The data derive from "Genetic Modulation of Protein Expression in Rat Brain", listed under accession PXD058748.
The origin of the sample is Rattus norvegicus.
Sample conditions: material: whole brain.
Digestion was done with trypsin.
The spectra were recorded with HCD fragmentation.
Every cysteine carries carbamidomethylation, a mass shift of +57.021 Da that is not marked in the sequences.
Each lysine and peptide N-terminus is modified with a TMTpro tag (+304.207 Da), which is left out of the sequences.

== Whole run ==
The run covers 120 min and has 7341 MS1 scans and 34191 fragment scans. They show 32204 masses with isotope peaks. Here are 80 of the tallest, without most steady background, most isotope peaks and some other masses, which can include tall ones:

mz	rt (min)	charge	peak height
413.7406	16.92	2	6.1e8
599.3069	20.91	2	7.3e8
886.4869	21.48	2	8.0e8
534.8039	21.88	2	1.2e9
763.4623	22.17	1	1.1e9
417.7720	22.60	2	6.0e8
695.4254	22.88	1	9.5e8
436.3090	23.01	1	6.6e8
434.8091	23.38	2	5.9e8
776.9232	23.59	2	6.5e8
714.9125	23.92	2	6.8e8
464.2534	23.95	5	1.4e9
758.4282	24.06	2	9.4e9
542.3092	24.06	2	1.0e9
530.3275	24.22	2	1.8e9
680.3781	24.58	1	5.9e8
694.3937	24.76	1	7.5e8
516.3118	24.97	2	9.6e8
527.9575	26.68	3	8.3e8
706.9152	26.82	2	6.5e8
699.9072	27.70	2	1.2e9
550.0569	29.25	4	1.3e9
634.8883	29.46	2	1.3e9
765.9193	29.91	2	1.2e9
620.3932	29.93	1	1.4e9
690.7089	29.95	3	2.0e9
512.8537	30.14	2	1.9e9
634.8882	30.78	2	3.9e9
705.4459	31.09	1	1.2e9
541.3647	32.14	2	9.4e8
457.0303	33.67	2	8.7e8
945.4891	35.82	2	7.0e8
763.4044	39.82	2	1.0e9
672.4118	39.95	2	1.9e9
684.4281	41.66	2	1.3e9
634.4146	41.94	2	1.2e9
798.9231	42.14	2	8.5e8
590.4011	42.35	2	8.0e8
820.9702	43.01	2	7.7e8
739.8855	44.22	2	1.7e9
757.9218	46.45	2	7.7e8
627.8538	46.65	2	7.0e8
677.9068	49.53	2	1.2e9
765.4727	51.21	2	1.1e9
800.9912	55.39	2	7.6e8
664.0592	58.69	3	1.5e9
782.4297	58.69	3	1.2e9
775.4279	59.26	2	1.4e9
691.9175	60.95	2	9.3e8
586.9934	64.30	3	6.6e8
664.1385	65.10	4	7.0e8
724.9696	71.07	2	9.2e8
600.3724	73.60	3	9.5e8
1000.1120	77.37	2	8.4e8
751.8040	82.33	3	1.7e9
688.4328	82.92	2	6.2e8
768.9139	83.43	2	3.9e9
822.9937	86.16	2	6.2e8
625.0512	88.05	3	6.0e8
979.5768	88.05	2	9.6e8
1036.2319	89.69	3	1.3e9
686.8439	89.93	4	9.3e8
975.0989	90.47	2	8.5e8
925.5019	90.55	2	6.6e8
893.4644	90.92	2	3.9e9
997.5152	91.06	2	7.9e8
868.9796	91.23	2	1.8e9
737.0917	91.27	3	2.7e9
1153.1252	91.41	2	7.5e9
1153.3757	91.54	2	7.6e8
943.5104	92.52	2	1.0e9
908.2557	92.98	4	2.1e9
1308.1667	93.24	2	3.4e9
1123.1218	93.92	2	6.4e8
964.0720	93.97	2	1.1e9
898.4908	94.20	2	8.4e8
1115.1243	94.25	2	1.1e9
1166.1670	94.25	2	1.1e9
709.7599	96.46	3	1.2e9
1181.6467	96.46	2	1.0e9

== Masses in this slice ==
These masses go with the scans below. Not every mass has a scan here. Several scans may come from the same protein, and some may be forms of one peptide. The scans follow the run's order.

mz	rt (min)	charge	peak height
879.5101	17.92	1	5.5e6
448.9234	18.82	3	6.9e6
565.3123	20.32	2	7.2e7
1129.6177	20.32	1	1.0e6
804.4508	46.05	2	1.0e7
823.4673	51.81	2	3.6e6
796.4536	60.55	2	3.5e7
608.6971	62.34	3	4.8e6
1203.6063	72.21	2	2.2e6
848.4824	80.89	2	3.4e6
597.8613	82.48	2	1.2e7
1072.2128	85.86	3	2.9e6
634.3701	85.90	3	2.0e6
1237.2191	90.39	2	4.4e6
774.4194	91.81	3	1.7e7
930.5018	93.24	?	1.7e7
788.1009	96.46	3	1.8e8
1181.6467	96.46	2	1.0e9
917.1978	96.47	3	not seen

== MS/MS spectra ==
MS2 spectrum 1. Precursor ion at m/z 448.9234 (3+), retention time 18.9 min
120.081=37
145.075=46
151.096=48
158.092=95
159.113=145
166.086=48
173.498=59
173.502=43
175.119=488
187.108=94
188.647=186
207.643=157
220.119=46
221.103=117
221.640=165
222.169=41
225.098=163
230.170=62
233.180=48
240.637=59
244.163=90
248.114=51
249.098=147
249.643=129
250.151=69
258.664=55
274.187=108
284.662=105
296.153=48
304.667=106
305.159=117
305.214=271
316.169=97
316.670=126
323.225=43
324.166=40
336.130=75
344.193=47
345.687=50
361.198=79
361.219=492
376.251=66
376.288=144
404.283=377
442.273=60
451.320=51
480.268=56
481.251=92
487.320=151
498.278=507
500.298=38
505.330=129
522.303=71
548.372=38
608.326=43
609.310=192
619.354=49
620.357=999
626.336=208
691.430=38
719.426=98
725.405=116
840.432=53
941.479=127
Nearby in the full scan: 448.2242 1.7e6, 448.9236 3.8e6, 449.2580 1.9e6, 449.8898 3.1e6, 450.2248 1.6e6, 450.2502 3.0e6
Assignment: VTDVQHSVR
Confidence in the match: almost certain, 99%
Protein: Jouberin (Ahi1, Q6DTM3)
Peak labels: 158.09 y1-NH3, 159.11 int. SV-CO, 175.12 y1, 187.11 int. SV, 225.10 int. HS, 240.64 y4-H2O^2, 249.64 y4^2, 274.19 y2, 304.67 y5-H2O^2, 305.16 y5-NH3^2, 305.21 tag ion, 324.17 int. HSV, 344.19 y3-NH3, 361.22 y3, 376.29 a1, 404.28 b1, 480.27 y4-H2O, 481.25 y4-NH3, 487.32 b2-H2O, 498.28 y4, 505.33 b2, 608.33 y5-H2O, 609.31 y5-NH3, 620.36 b3, 626.34 y5, 691.43 a4, 719.43 b4, 725.41 y6, 840.43 y7, 941.48 y8

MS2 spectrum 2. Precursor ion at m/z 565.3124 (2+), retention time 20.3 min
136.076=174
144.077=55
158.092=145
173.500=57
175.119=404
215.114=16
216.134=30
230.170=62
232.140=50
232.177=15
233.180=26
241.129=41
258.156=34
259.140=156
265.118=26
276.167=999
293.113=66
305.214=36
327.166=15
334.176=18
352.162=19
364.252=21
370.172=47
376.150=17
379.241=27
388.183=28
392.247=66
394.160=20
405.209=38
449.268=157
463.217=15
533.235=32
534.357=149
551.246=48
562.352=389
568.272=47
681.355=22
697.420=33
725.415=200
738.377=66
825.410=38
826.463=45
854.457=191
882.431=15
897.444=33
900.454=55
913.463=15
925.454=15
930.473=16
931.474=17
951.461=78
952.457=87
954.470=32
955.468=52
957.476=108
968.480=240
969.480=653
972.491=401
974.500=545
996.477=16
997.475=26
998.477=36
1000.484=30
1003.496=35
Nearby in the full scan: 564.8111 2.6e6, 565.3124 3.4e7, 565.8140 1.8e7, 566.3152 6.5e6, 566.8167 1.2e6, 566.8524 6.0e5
Assignment: SGIYETR
Confidence in the match: almost certain, 99%
Protein: AP-2 complex subunit mu (Ap2m1, P84092)
Peak labels: 136.08 immonium Y, 158.09 y1-NH3, 175.12 y1, 258.16 y2-H2O, 259.14 y2-NH3, 265.12 int. YE-CO, 276.17 y2, 293.11 int. YE, 305.21 tag ion, 334.18 int. GIY, 364.25 a1, 376.15 int. YET-H2O, 388.18 y3-NH3, 392.25 b1, 394.16 int. YET, 405.21 y3, 449.27 b2, 463.22 int. GIYE, 534.36 a3, 551.25 y4-NH3, 562.35 b3, 568.27 y4, 681.36 y5, 697.42 a4, 725.42 b4, 738.38 y6, 826.46 a5, 854.46 b5

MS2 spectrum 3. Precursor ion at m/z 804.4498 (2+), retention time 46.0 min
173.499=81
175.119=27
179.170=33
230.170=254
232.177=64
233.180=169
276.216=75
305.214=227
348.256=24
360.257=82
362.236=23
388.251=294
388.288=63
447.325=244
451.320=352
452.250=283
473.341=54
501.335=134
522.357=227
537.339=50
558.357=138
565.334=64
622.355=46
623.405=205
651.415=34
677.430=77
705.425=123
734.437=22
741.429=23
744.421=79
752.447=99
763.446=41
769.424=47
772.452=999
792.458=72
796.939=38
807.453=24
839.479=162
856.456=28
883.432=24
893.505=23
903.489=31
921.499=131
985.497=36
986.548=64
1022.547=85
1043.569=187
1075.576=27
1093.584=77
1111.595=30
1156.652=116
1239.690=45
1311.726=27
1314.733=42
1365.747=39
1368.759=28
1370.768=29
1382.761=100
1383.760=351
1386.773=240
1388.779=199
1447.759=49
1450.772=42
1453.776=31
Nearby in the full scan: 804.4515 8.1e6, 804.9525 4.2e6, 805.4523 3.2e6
Assignment: M(ox)IGFSETAK
Confidence in the match: almost certain, 99%
Protein: Vesicle-fusing ATPase (Nsf, Q9QUL6)
Peak labels: 305.21 tag ion, 451.32 y1, 452.25 b1, 501.34 b2-CH4SO, 522.36 y2, 537.34 a2, 558.36 b3-CH4SO, 565.33 b2, 622.36 b3, 623.41 y3, 705.43 b4-CH4SO, 734.44 y4-H2O, 741.43 a4, 752.45 y4, 769.42 b4, 772.45 precursor-CH4SO^2, 792.46 b5-CH4SO, 839.48 y5, 856.46 b5, 921.50 b6-CH4SO, 985.50 b6, 986.55 y6, 1022.55 b7-CH4SO, 1043.57 y7, 1093.58 b8-CH4SO, 1156.65 y8

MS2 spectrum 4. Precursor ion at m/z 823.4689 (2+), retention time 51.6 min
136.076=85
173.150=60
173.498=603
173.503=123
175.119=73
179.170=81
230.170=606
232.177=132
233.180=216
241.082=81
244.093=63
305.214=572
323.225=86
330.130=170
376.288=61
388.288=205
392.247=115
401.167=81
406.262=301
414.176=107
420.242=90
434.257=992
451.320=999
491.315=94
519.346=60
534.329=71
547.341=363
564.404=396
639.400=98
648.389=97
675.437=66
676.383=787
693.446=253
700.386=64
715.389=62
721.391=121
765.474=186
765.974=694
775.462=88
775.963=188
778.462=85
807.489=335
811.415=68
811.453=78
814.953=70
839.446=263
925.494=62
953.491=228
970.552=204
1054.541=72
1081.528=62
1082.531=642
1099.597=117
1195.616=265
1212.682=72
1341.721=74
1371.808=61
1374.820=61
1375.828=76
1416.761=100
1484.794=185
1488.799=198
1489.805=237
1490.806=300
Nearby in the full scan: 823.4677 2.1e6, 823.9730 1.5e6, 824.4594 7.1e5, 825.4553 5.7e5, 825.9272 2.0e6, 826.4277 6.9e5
Assignment: ELEYNEIK
Confidence in the match: almost certain, 99%
Protein: DDB1- and CUL4-associated factor 11 (Dcaf11, Q5M9G8)
Peak labels: 136.08 immonium Y, 244.09 int. NE, 305.21 tag ion, 406.26 a1, 434.26 b1, 451.32 y1, 519.35 a2, 547.34 b2, 564.40 y2, 648.39 a3, 675.44 y3-H2O, 676.38 b3, 693.45 y3, 807.49 y4, 811.45 a4, 814.95 precursor-NH3^2, 839.45 b4, 925.49 a5, 953.49 b5, 970.55 y5, 1054.54 a6, 1082.53 b6, 1099.60 y6, 1195.62 b7, 1212.68 y7

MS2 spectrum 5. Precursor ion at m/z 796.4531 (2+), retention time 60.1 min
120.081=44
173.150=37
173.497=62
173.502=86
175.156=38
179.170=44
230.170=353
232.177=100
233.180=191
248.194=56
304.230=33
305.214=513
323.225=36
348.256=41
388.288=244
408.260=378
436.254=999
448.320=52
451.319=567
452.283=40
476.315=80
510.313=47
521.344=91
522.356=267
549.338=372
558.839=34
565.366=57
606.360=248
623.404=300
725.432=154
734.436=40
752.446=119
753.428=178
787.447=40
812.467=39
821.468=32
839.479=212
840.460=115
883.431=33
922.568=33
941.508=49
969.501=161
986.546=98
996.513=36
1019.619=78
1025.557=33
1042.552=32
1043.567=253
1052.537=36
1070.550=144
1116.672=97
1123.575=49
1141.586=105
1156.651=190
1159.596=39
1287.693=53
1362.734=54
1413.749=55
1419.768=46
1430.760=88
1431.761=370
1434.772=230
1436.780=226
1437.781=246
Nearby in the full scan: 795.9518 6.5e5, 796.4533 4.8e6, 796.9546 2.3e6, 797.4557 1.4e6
Against scan 3, the neutral mass is about 15.99 Da lighter. Shared peaks include scan 3's y1, y2, y3, y4, y5, y6, y7 and y8. Shifted by that mass: scan 3's b1 to 436.25, b2 to 549.34, b3 to 606.36, b4 to 753.43, b5 to 840.46.
Assignment: MIGFSETAK
Confidence in the match: almost certain, 99%
Protein: Vesicle-fusing ATPase (Nsf, Q9QUL6)
Peak labels: 120.08 immonium F, 305.21 tag ion, 408.26 a1, 436.25 b1, 451.32 y1, 521.34 a2, 522.36 y2, 549.34 b2, 606.36 b3, 623.40 y3, 725.43 a4, 734.44 y4-H2O, 752.45 y4, 753.43 b4, 787.45 precursor-H2O^2, 812.47 a5, 821.47 y5-H2O, 839.48 y5, 840.46 b5, 941.51 a6, 969.50 b6, 986.55 y6, 1025.56 y7-H2O, 1042.55 a7, 1043.57 y7, 1052.54 b7-H2O, 1070.55 b7, 1123.58 b8-H2O, 1141.59 b8, 1156.65 y8

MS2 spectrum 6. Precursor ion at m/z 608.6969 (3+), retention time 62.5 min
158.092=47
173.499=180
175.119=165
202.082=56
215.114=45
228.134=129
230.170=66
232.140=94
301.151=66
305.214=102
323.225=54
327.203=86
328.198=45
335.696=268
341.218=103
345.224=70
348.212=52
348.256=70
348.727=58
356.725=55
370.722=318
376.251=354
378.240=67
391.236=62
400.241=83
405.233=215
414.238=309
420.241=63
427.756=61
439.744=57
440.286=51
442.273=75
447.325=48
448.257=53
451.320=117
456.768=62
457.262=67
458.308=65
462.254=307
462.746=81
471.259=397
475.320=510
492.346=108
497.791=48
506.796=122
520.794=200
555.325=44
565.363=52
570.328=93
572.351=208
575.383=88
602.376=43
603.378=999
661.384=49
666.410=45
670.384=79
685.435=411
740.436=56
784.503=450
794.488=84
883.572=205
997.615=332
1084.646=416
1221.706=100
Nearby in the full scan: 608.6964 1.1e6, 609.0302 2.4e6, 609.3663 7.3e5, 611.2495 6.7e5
Assignment: AVQHSNVVINLIGR
Confidence in the match: almost certain, 99%
Protein: NADH dehydrogenase [ubiquinone] 1 alpha subcomplex subunit 9, mitochondrial (Ndufa9, Q5BK63)
Peak labels: 158.09 y1-NH3, 175.12 y1, 202.08 int. SN, 215.11 y2-NH3, 228.13 int. VQ, 232.14 y2, 301.15 int. SNV, 305.21 tag ion, 327.20 int. VIN, 328.20 y3-NH3, 341.22 int. INL, 345.22 y3, 348.26 a1, 370.72 b4^2, 376.25 b1, 405.23 b5-H2O^2, 414.24 b5^2, 440.29 int. VINL, 447.33 a2, 458.31 y4, 462.25 b6-H2O^2, 462.75 b6-NH3^2, 471.26 b6^2, 475.32 b2, 520.79 b7^2, 555.33 y5-NH3, 570.33 b8^2, 572.35 y5, 575.38 a3, 603.38 b3, 685.44 y6, 740.44 b4, 784.50 y7, 883.57 y8, 997.62 y9, 1084.65 y10, 1221.71 y11

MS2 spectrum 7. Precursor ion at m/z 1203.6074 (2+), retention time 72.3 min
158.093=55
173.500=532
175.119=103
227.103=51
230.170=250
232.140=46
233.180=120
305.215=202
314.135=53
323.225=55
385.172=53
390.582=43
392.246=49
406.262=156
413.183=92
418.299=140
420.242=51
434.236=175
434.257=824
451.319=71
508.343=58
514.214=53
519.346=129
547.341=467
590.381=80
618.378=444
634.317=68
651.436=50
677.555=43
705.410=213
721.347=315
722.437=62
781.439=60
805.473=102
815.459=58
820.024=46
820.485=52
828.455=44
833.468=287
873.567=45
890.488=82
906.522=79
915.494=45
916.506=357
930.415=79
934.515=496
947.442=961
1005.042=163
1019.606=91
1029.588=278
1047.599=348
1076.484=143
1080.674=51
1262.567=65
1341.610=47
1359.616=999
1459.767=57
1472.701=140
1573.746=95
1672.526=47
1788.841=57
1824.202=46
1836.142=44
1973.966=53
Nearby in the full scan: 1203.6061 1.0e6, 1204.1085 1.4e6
Assignment: ELASQTLPWEPESAETTGR
Confidence in the match: almost certain, 99%
Protein: Scribble planar cell polarity protein (Scrib, A0ABK0LKA1)
Peak labels: 158.09 y1-NH3, 175.12 y1, 227.10 int. EP, 232.14 y2, 305.22 tag ion, 314.14 int. PES, 385.17 int. PESA, 406.26 a1, 413.18 int. PWE, 434.24 y4, 434.26 b1, 514.21 int. PESAE, 519.35 a2, 547.34 b2, 590.38 a3, 618.38 b3, 634.32 y6, 705.41 b4, 721.35 y7, 805.47 a5, 815.46 b5-H2O, 833.47 b5, 906.52 a6, 916.51 b6-H2O, 930.42 y9-NH3, 934.52 b6, 947.44 y9, 1019.61 a7, 1029.59 b7-H2O, 1047.60 b7, 1076.48 y10, 1262.57 y11, 1341.61 y12-H2O, 1359.62 y12, 1459.77 b10, 1472.70 y13, 1573.75 y14, 1788.84 y16

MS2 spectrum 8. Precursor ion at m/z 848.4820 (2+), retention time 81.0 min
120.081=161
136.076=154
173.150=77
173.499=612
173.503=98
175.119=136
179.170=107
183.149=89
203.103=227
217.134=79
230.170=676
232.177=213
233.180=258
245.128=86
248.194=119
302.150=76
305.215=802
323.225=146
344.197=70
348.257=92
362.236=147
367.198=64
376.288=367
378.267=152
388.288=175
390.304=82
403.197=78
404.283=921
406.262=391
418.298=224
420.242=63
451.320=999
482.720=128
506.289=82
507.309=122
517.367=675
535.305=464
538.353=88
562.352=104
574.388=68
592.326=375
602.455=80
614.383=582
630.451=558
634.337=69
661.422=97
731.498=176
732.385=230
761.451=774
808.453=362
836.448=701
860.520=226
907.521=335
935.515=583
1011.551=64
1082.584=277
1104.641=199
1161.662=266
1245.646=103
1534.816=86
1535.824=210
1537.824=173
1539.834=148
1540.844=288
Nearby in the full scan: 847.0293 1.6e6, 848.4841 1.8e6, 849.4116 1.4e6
Assignment: TEGPFVFYK
Confidence in the match: almost certain, 99%
Protein: Mitochondrial thiamine pyrophosphate carrier (Slc25a19, Q6AYL0)
Peak labels: 120.08 immonium F, 136.08 immonium Y, 302.15 int. GPF, 305.22 tag ion, 344.20 int. PFV, 378.27 a1, 406.26 b1, 451.32 y1, 507.31 a2, 535.31 b2, 592.33 b3, 614.38 y2, 761.45 y3, 808.45 a5, 836.45 b5, 860.52 y4, 907.52 a6, 935.52 b6, 1082.58 b7, 1104.64 y6, 1161.66 y7, 1245.65 b8

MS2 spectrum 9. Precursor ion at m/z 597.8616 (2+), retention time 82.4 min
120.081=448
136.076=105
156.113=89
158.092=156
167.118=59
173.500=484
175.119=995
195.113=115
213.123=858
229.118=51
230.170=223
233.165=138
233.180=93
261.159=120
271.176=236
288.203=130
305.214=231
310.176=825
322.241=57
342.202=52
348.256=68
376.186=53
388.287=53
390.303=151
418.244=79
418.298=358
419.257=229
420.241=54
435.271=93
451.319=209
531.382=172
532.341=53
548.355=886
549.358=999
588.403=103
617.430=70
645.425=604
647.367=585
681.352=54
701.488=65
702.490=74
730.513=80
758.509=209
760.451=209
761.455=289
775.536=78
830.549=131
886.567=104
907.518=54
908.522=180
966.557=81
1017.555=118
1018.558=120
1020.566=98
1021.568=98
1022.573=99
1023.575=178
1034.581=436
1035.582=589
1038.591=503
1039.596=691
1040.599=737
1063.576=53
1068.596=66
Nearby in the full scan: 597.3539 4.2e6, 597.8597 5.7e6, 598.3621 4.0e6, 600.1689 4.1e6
Assignment: NLLDFLR
Confidence in the match: highly likely, 95%
Protein: POTE ankyrin domain family member 1 (Potefam1l1, A0A8I6A697)
Peak labels: 120.08 immonium F, 158.09 y1-NH3, 175.12 y1, 271.18 y2-NH3, 288.20 y2, 305.21 tag ion, 342.20 int. LLD, 376.19 int. LDF, 418.24 y3-NH3, 419.26 b1, 435.27 y3, 532.34 b2, 617.43 a3, 645.43 b3, 760.45 b4, 907.52 b5

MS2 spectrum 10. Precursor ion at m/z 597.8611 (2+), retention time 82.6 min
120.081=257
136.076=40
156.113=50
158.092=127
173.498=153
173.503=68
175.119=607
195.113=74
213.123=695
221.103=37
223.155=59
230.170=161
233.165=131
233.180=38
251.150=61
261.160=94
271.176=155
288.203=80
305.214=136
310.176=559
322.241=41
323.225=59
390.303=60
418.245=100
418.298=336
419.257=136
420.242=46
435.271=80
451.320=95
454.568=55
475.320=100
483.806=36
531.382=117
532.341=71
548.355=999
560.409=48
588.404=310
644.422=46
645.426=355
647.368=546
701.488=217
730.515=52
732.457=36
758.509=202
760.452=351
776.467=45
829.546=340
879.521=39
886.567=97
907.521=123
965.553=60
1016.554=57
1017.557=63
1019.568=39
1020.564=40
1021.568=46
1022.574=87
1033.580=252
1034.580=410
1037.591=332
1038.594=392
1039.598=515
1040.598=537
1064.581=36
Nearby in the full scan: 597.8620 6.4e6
The same precursor as scan 9 and at about the same time. Shared peaks include that scan's b1, b2, b3, b4, b5, y1, y2 and y3.
Assignment: NLLDFLR
Confidence in the match: almost certain, 98%
Protein: POTE ankyrin domain family member 1 (Potefam1l1, A0A8I6A697)
Peak labels: 120.08 immonium F, 158.09 y1-NH3, 175.12 y1, 271.18 y2-NH3, 288.20 y2, 305.21 tag ion, 418.25 y3-NH3, 419.26 b1, 435.27 y3, 532.34 b2, 645.43 b3, 732.46 a4, 760.45 b4, 776.47 y6, 879.52 a5, 907.52 b5

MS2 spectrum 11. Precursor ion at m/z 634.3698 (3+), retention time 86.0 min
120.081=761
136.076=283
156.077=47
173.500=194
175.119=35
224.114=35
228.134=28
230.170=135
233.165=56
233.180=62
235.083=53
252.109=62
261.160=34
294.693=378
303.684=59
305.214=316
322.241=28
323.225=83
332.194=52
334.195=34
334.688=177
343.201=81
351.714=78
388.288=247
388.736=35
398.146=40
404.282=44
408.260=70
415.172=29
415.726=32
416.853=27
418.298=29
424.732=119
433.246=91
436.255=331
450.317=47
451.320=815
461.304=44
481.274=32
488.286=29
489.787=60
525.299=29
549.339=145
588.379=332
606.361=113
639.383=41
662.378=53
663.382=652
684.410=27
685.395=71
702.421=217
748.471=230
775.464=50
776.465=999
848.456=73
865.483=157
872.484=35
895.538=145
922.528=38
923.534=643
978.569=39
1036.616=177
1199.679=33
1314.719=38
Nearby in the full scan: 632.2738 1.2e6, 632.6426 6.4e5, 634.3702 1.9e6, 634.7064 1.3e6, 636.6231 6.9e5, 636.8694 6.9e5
Assignment: MIGGLFIYNHK
Confidence in the match: almost certain, 99%
Protein: AP-2 complex subunit mu (Ap2m1, P84092)
Peak labels: 120.08 immonium F, 136.08 immonium Y, 224.11 int. NH-CO, 228.13 int. IGG, 233.17 int. LF-CO, 252.11 int. NH, 261.16 int. LF, 294.69 y2^2, 305.21 tag ion, 343.20 y3-NH3^2, 351.71 y3^2, 408.26 a1, 415.17 int. YNH, 424.73 y4-NH3^2, 433.25 y4^2, 436.26 b1, 451.32 y1, 481.27 y5-NH3^2, 489.79 y5^2, 549.34 b2, 588.38 y2, 606.36 b3, 663.38 b4, 684.41 y3-H2O, 685.40 y3-NH3, 702.42 y3, 748.47 a5, 776.47 b5, 848.46 y4-NH3, 865.48 y4, 895.54 a6, 923.53 b6, 978.57 y5, 1036.62 b7, 1199.68 b8

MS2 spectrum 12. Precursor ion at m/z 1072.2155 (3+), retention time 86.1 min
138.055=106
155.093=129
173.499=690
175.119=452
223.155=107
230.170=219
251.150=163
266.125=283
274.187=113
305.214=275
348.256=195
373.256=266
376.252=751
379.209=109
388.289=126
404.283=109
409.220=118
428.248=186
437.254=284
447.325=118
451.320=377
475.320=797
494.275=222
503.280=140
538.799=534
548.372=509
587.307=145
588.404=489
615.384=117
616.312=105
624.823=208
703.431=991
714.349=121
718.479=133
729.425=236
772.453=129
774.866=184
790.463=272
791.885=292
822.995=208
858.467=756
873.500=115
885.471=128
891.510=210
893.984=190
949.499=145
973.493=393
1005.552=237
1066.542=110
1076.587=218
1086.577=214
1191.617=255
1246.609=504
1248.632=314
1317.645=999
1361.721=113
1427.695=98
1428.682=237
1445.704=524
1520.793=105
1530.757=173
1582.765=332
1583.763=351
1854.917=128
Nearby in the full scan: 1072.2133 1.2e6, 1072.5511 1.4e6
Assignment: AVLDSTNADGISALHQACIDENLEVVR
Confidence in the match: almost certain, 99%
Protein: Protein phosphatase 1 regulatory subunit (Ppp1r12c, A0A0G2K4R1)
Peak labels: 175.12 y1, 223.16 int. LH-CO, 251.15 int. LH, 266.13 int. HQ, 274.19 y2, 305.21 tag ion, 348.26 a1, 373.26 y3, 376.25 b1, 379.21 int. LHQ, 409.22 int. SALH, 447.33 a2, 475.32 b2, 588.40 b3, 615.38 y5, 703.43 b4, 714.35 y12-H2O^2, 729.43 y6, 772.45 b5-H2O, 790.46 b5, 791.89 y13^2, 858.47 y7, 873.50 b6-H2O, 885.47 b15^2, 891.51 b6, 949.50 b16^2, 973.49 y8, 1005.55 b7, 1066.54 precursor-NH3^3, 1076.59 b8, 1086.58 y9, 1191.62 b9, 1246.61 y10, 1248.63 b10, 1317.65 y11, 1361.72 b11, 1427.70 y12-H2O, 1428.68 y12-NH3, 1445.70 y12, 1582.77 y13, 1583.76 y13 iso1

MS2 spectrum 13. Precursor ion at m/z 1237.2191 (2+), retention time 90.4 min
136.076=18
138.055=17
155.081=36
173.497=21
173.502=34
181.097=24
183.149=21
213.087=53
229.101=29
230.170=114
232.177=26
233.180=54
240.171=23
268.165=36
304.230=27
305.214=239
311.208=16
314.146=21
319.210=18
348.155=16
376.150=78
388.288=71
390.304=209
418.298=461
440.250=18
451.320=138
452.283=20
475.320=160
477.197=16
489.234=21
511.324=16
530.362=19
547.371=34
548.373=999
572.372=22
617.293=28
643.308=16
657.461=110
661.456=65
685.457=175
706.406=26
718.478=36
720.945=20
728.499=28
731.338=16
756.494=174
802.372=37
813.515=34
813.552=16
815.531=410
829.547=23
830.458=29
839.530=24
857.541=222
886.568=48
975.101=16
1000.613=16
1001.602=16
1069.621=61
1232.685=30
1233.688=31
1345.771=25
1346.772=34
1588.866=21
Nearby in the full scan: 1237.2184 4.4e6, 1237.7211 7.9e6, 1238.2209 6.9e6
Assignment: IGPIATPDYIQNAPGLPK
Confidence in the match: almost certain, 99%
Protein: Propionate--CoA ligase (Acss2, A0A8I6GJ11)
Peak labels: 136.08 immonium Y, 155.08 int. GP, 213.09 int. PD, 268.17 int. GPI, 305.21 tag ion, 314.15 int. QNA, 376.15 int. PDY, 390.30 a1, 418.30 b1, 451.32 y1, 475.32 b2, 477.20 int. TPDY, 489.23 int. PDYI, 530.36 y2-H2O, 548.37 y2, 572.37 b3, 617.29 int. PDYIQ, 657.46 a4, 661.46 y3, 685.46 b4, 718.48 y4, 728.50 a5, 731.34 int. PDYIQN, 756.49 b5, 815.53 y5, 829.55 a6, 839.53 b6-H2O, 857.54 b6, 886.57 y6, 1000.61 y7, 1069.62 b8, 1232.69 b9, 1233.69 b9 iso1, 1345.77 b10, 1346.77 b10 iso1

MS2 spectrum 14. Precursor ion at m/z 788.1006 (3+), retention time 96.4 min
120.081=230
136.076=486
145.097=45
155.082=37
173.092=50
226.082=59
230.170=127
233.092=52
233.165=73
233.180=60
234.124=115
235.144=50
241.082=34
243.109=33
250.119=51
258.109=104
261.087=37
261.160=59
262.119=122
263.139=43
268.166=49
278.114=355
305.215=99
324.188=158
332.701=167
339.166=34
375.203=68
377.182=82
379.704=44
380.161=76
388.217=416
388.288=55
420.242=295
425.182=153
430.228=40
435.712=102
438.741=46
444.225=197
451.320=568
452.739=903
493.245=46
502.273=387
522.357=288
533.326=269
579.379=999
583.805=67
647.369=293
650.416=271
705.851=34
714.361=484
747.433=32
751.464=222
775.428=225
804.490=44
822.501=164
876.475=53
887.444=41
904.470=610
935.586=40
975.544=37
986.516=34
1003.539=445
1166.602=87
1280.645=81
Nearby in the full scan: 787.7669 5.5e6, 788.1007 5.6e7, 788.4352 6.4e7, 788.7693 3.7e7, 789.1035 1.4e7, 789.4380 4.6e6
Assignment: DINQEVYNFLATAGAK
Confidence in the match: almost certain, 99%
Protein: Aconitate hydratase, mitochondrial (Aco2, Q9ER34)
Peak labels: 120.08 immonium F, 136.08 immonium Y, 145.10 int. AT-CO, 155.08 int. AT-H2O, 173.09 int. AT, 233.17 int. FL-CO, 234.12 int. NF-CO, 235.14 int. VY-CO, 243.11 int. NQ, 250.12 int. YN-CO, 258.11 int. QE, 261.16 int. FL, 262.12 int. NF, 263.14 int. VY, 278.11 int. YN, 305.22 tag ion, 375.20 int. NFL, 377.18 int. VYN, 420.24 b1, 425.18 int. YNF, 451.32 y1, 522.36 y2, 533.33 b2, 579.38 y3, 647.37 b3, 650.42 y4, 747.43 a4, 751.46 y5, 775.43 b4, 804.49 y6-H2O, 822.50 y6, 876.48 a5, 887.44 b5-NH3, 904.47 b5, 935.59 y7, 975.54 a6, 986.52 b6-NH3, 1003.54 b6, 1166.60 b7, 1280.65 b8

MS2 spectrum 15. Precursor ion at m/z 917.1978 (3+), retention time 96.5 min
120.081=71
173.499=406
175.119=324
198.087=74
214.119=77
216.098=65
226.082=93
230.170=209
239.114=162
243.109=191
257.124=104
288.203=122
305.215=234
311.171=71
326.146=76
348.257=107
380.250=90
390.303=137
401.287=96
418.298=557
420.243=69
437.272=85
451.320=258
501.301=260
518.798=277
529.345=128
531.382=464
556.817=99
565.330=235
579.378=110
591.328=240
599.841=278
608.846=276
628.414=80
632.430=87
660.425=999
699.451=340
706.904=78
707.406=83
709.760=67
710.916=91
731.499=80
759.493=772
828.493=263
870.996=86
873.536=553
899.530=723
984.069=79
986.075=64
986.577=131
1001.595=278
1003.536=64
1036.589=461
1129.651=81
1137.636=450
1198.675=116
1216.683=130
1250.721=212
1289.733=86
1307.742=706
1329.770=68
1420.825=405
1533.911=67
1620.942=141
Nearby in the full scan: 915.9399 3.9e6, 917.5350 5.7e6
Assignment: LLEVNQQSLLGLTHAEAVQLLR
Confidence in the match: almost certain, 99%
Protein: Scribble planar cell polarity protein (Scrib, A0ABK0LKA1)
Peak labels: 175.12 y1, 198.09 int. QS-H2O, 214.12 int. VN, 216.10 int. QS, 239.11 int. TH, 243.11 int. NQ, 257.12 int. QQ, 288.20 y2, 305.22 tag ion, 390.30 a1, 401.29 y3, 418.30 b1, 518.80 y9^2, 529.35 y4, 531.38 b2, 628.41 y5, 632.43 a3, 660.43 b3, 699.45 y6, 710.92 y13^2, 731.50 a4, 759.49 b4, 828.49 y7, 873.54 b5, 899.53 y8, 1001.60 b6, 1036.59 y9, 1129.65 b7, 1137.64 y10, 1198.68 b8-H2O, 1216.68 b8, 1250.72 y11, 1289.73 y12-H2O, 1307.74 y12, 1329.77 b9, 1420.83 y13, 1533.91 y14, 1620.94 y15

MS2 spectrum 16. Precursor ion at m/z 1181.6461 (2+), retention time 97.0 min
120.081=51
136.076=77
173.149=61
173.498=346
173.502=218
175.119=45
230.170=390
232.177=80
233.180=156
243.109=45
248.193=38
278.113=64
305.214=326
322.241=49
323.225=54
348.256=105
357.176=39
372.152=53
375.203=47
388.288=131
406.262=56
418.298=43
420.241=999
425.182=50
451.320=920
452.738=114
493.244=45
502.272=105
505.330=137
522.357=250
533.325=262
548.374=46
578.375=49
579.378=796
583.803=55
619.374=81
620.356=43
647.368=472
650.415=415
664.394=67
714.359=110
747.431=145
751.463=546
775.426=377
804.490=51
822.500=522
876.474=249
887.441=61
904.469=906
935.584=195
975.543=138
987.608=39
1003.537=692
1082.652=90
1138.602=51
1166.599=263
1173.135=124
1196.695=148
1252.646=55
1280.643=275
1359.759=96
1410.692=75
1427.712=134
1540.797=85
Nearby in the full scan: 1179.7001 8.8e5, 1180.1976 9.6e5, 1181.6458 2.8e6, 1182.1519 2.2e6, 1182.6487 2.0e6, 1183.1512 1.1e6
The same neutral mass as scan 14, in a different charge state. Recurring here: scan 14's b8, y1, y2, y3, y4, y5, y6 and y7.
Assignment: DINQEVYNFLATAGAK
Confidence in the match: almost certain, 99%
Protein: Aconitate hydratase, mitochondrial (Aco2, Q9ER34)
Peak labels: 120.08 immonium F, 136.08 immonium Y, 243.11 int. NQ, 278.11 int. YN, 305.21 tag ion, 357.18 int. QEV, 372.15 int. NQE, 375.20 int. NFL, 420.24 b1, 425.18 int. YNF, 451.32 y1, 505.33 a2, 522.36 y2, 533.33 b2, 579.38 y3, 619.37 a3, 647.37 b3, 650.42 y4, 747.43 a4, 751.46 y5, 775.43 b4, 804.49 y6-H2O, 822.50 y6, 876.47 a5, 887.44 b5-NH3, 904.47 b5, 935.58 y7, 975.54 a6, 1003.54 b6, 1082.65 y8, 1138.60 a7, 1166.60 b7, 1173.14 precursor-NH3^2, 1196.70 y9, 1252.65 a8, 1280.64 b8, 1359.76 y10, 1410.69 b9-NH3, 1427.71 b9, 1540.80 b10

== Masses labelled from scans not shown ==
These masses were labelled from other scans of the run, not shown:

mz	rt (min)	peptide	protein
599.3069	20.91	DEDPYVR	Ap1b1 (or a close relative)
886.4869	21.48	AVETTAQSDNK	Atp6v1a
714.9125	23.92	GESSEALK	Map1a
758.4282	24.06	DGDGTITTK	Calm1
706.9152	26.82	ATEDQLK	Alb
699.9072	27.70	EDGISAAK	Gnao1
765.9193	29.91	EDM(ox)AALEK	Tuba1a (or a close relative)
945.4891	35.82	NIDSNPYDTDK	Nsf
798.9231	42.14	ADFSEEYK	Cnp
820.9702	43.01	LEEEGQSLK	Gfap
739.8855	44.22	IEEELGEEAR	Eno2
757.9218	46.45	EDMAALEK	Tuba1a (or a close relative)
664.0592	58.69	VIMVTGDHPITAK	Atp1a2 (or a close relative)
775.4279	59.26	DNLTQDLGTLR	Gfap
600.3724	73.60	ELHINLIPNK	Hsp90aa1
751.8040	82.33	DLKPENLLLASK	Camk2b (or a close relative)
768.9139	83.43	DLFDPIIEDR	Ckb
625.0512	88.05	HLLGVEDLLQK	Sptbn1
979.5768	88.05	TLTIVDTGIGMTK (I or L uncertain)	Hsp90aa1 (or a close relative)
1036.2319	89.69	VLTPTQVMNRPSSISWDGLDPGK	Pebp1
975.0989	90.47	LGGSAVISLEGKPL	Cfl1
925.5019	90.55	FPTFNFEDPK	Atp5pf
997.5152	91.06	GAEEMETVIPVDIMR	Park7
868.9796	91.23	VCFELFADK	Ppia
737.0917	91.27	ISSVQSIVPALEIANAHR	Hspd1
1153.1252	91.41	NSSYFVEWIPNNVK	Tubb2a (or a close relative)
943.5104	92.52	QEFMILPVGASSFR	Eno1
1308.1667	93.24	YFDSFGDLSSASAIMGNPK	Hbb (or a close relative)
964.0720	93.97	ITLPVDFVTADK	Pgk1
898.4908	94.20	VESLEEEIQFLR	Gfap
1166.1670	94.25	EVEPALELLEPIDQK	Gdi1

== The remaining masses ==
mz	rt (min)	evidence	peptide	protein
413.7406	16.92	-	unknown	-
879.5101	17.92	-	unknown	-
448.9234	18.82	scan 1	VTDVQHSVR	Ahi1
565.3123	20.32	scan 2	SGIYETR	Ap2m1
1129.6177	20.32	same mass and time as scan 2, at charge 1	SGIYETR	Ap2m1
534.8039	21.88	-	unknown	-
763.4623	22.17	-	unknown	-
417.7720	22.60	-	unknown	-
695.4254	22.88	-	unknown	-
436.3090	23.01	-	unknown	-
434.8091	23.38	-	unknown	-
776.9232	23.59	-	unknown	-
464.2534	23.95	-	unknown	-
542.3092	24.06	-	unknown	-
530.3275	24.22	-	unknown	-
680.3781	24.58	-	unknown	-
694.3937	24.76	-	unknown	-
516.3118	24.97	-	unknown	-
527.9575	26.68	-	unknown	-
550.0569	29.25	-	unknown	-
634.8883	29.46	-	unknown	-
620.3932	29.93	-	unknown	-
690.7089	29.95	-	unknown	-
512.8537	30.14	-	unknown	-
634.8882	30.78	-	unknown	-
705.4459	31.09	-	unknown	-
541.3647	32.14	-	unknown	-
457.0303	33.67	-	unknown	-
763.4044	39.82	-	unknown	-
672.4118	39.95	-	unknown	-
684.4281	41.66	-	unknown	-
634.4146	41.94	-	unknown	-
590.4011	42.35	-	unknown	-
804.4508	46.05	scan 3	M(ox)IGFSETAK	Nsf
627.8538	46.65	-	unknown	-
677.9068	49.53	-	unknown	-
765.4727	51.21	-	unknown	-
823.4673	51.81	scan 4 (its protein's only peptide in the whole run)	ELEYNEIK	Dcaf11 (rests on one peptide)
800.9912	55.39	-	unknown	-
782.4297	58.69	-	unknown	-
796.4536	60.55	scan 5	MIGFSETAK	Nsf
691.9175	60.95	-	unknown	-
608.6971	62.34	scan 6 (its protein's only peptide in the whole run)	AVQHSNVVINLIGR	Ndufa9 (rests on one peptide)
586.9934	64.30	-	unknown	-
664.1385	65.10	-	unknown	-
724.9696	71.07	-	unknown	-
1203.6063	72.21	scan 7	ELASQTLPWEPESAETTGR	Scrib
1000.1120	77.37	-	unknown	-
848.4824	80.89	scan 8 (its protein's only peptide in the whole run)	TEGPFVFYK	Slc25a19 (rests on one peptide)
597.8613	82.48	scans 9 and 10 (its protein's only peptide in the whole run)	NLLDFLR	Potefam1l1 (rests on one peptide)
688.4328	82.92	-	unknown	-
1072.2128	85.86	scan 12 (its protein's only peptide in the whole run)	AVLDSTNADGISALHQACIDENLEVVR	Ppp1r12c (rests on one peptide)
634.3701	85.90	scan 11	MIGGLFIYNHK	Ap2m1
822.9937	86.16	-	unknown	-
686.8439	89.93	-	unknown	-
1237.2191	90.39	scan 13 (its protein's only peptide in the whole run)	IGPIATPDYIQNAPGLPK	Acss2 (rests on one peptide)
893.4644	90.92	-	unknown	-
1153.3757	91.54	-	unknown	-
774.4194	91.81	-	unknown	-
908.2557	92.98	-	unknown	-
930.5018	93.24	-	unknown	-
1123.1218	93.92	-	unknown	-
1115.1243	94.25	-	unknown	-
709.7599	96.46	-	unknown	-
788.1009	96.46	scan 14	DINQEVYNFLATAGAK	Aco2
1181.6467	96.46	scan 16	DINQEVYNFLATAGAK	Aco2
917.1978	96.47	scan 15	LLEVNQQSLLGLTHAEAVQLLR	Scrib

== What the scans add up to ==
- Scans 2 and 11: 2 peptides of AP-2 complex subunit mu (Ap2m1, P84092). These scans cover residues 1-11 and 428-434 of its 435 residues.
- Scans 7 and 15: 2 peptides of Scribble planar cell polarity protein (Scrib, A0ABK0LKA1). These scans cover residues 1141-1162 and 1225-1243 of its 1663 residues.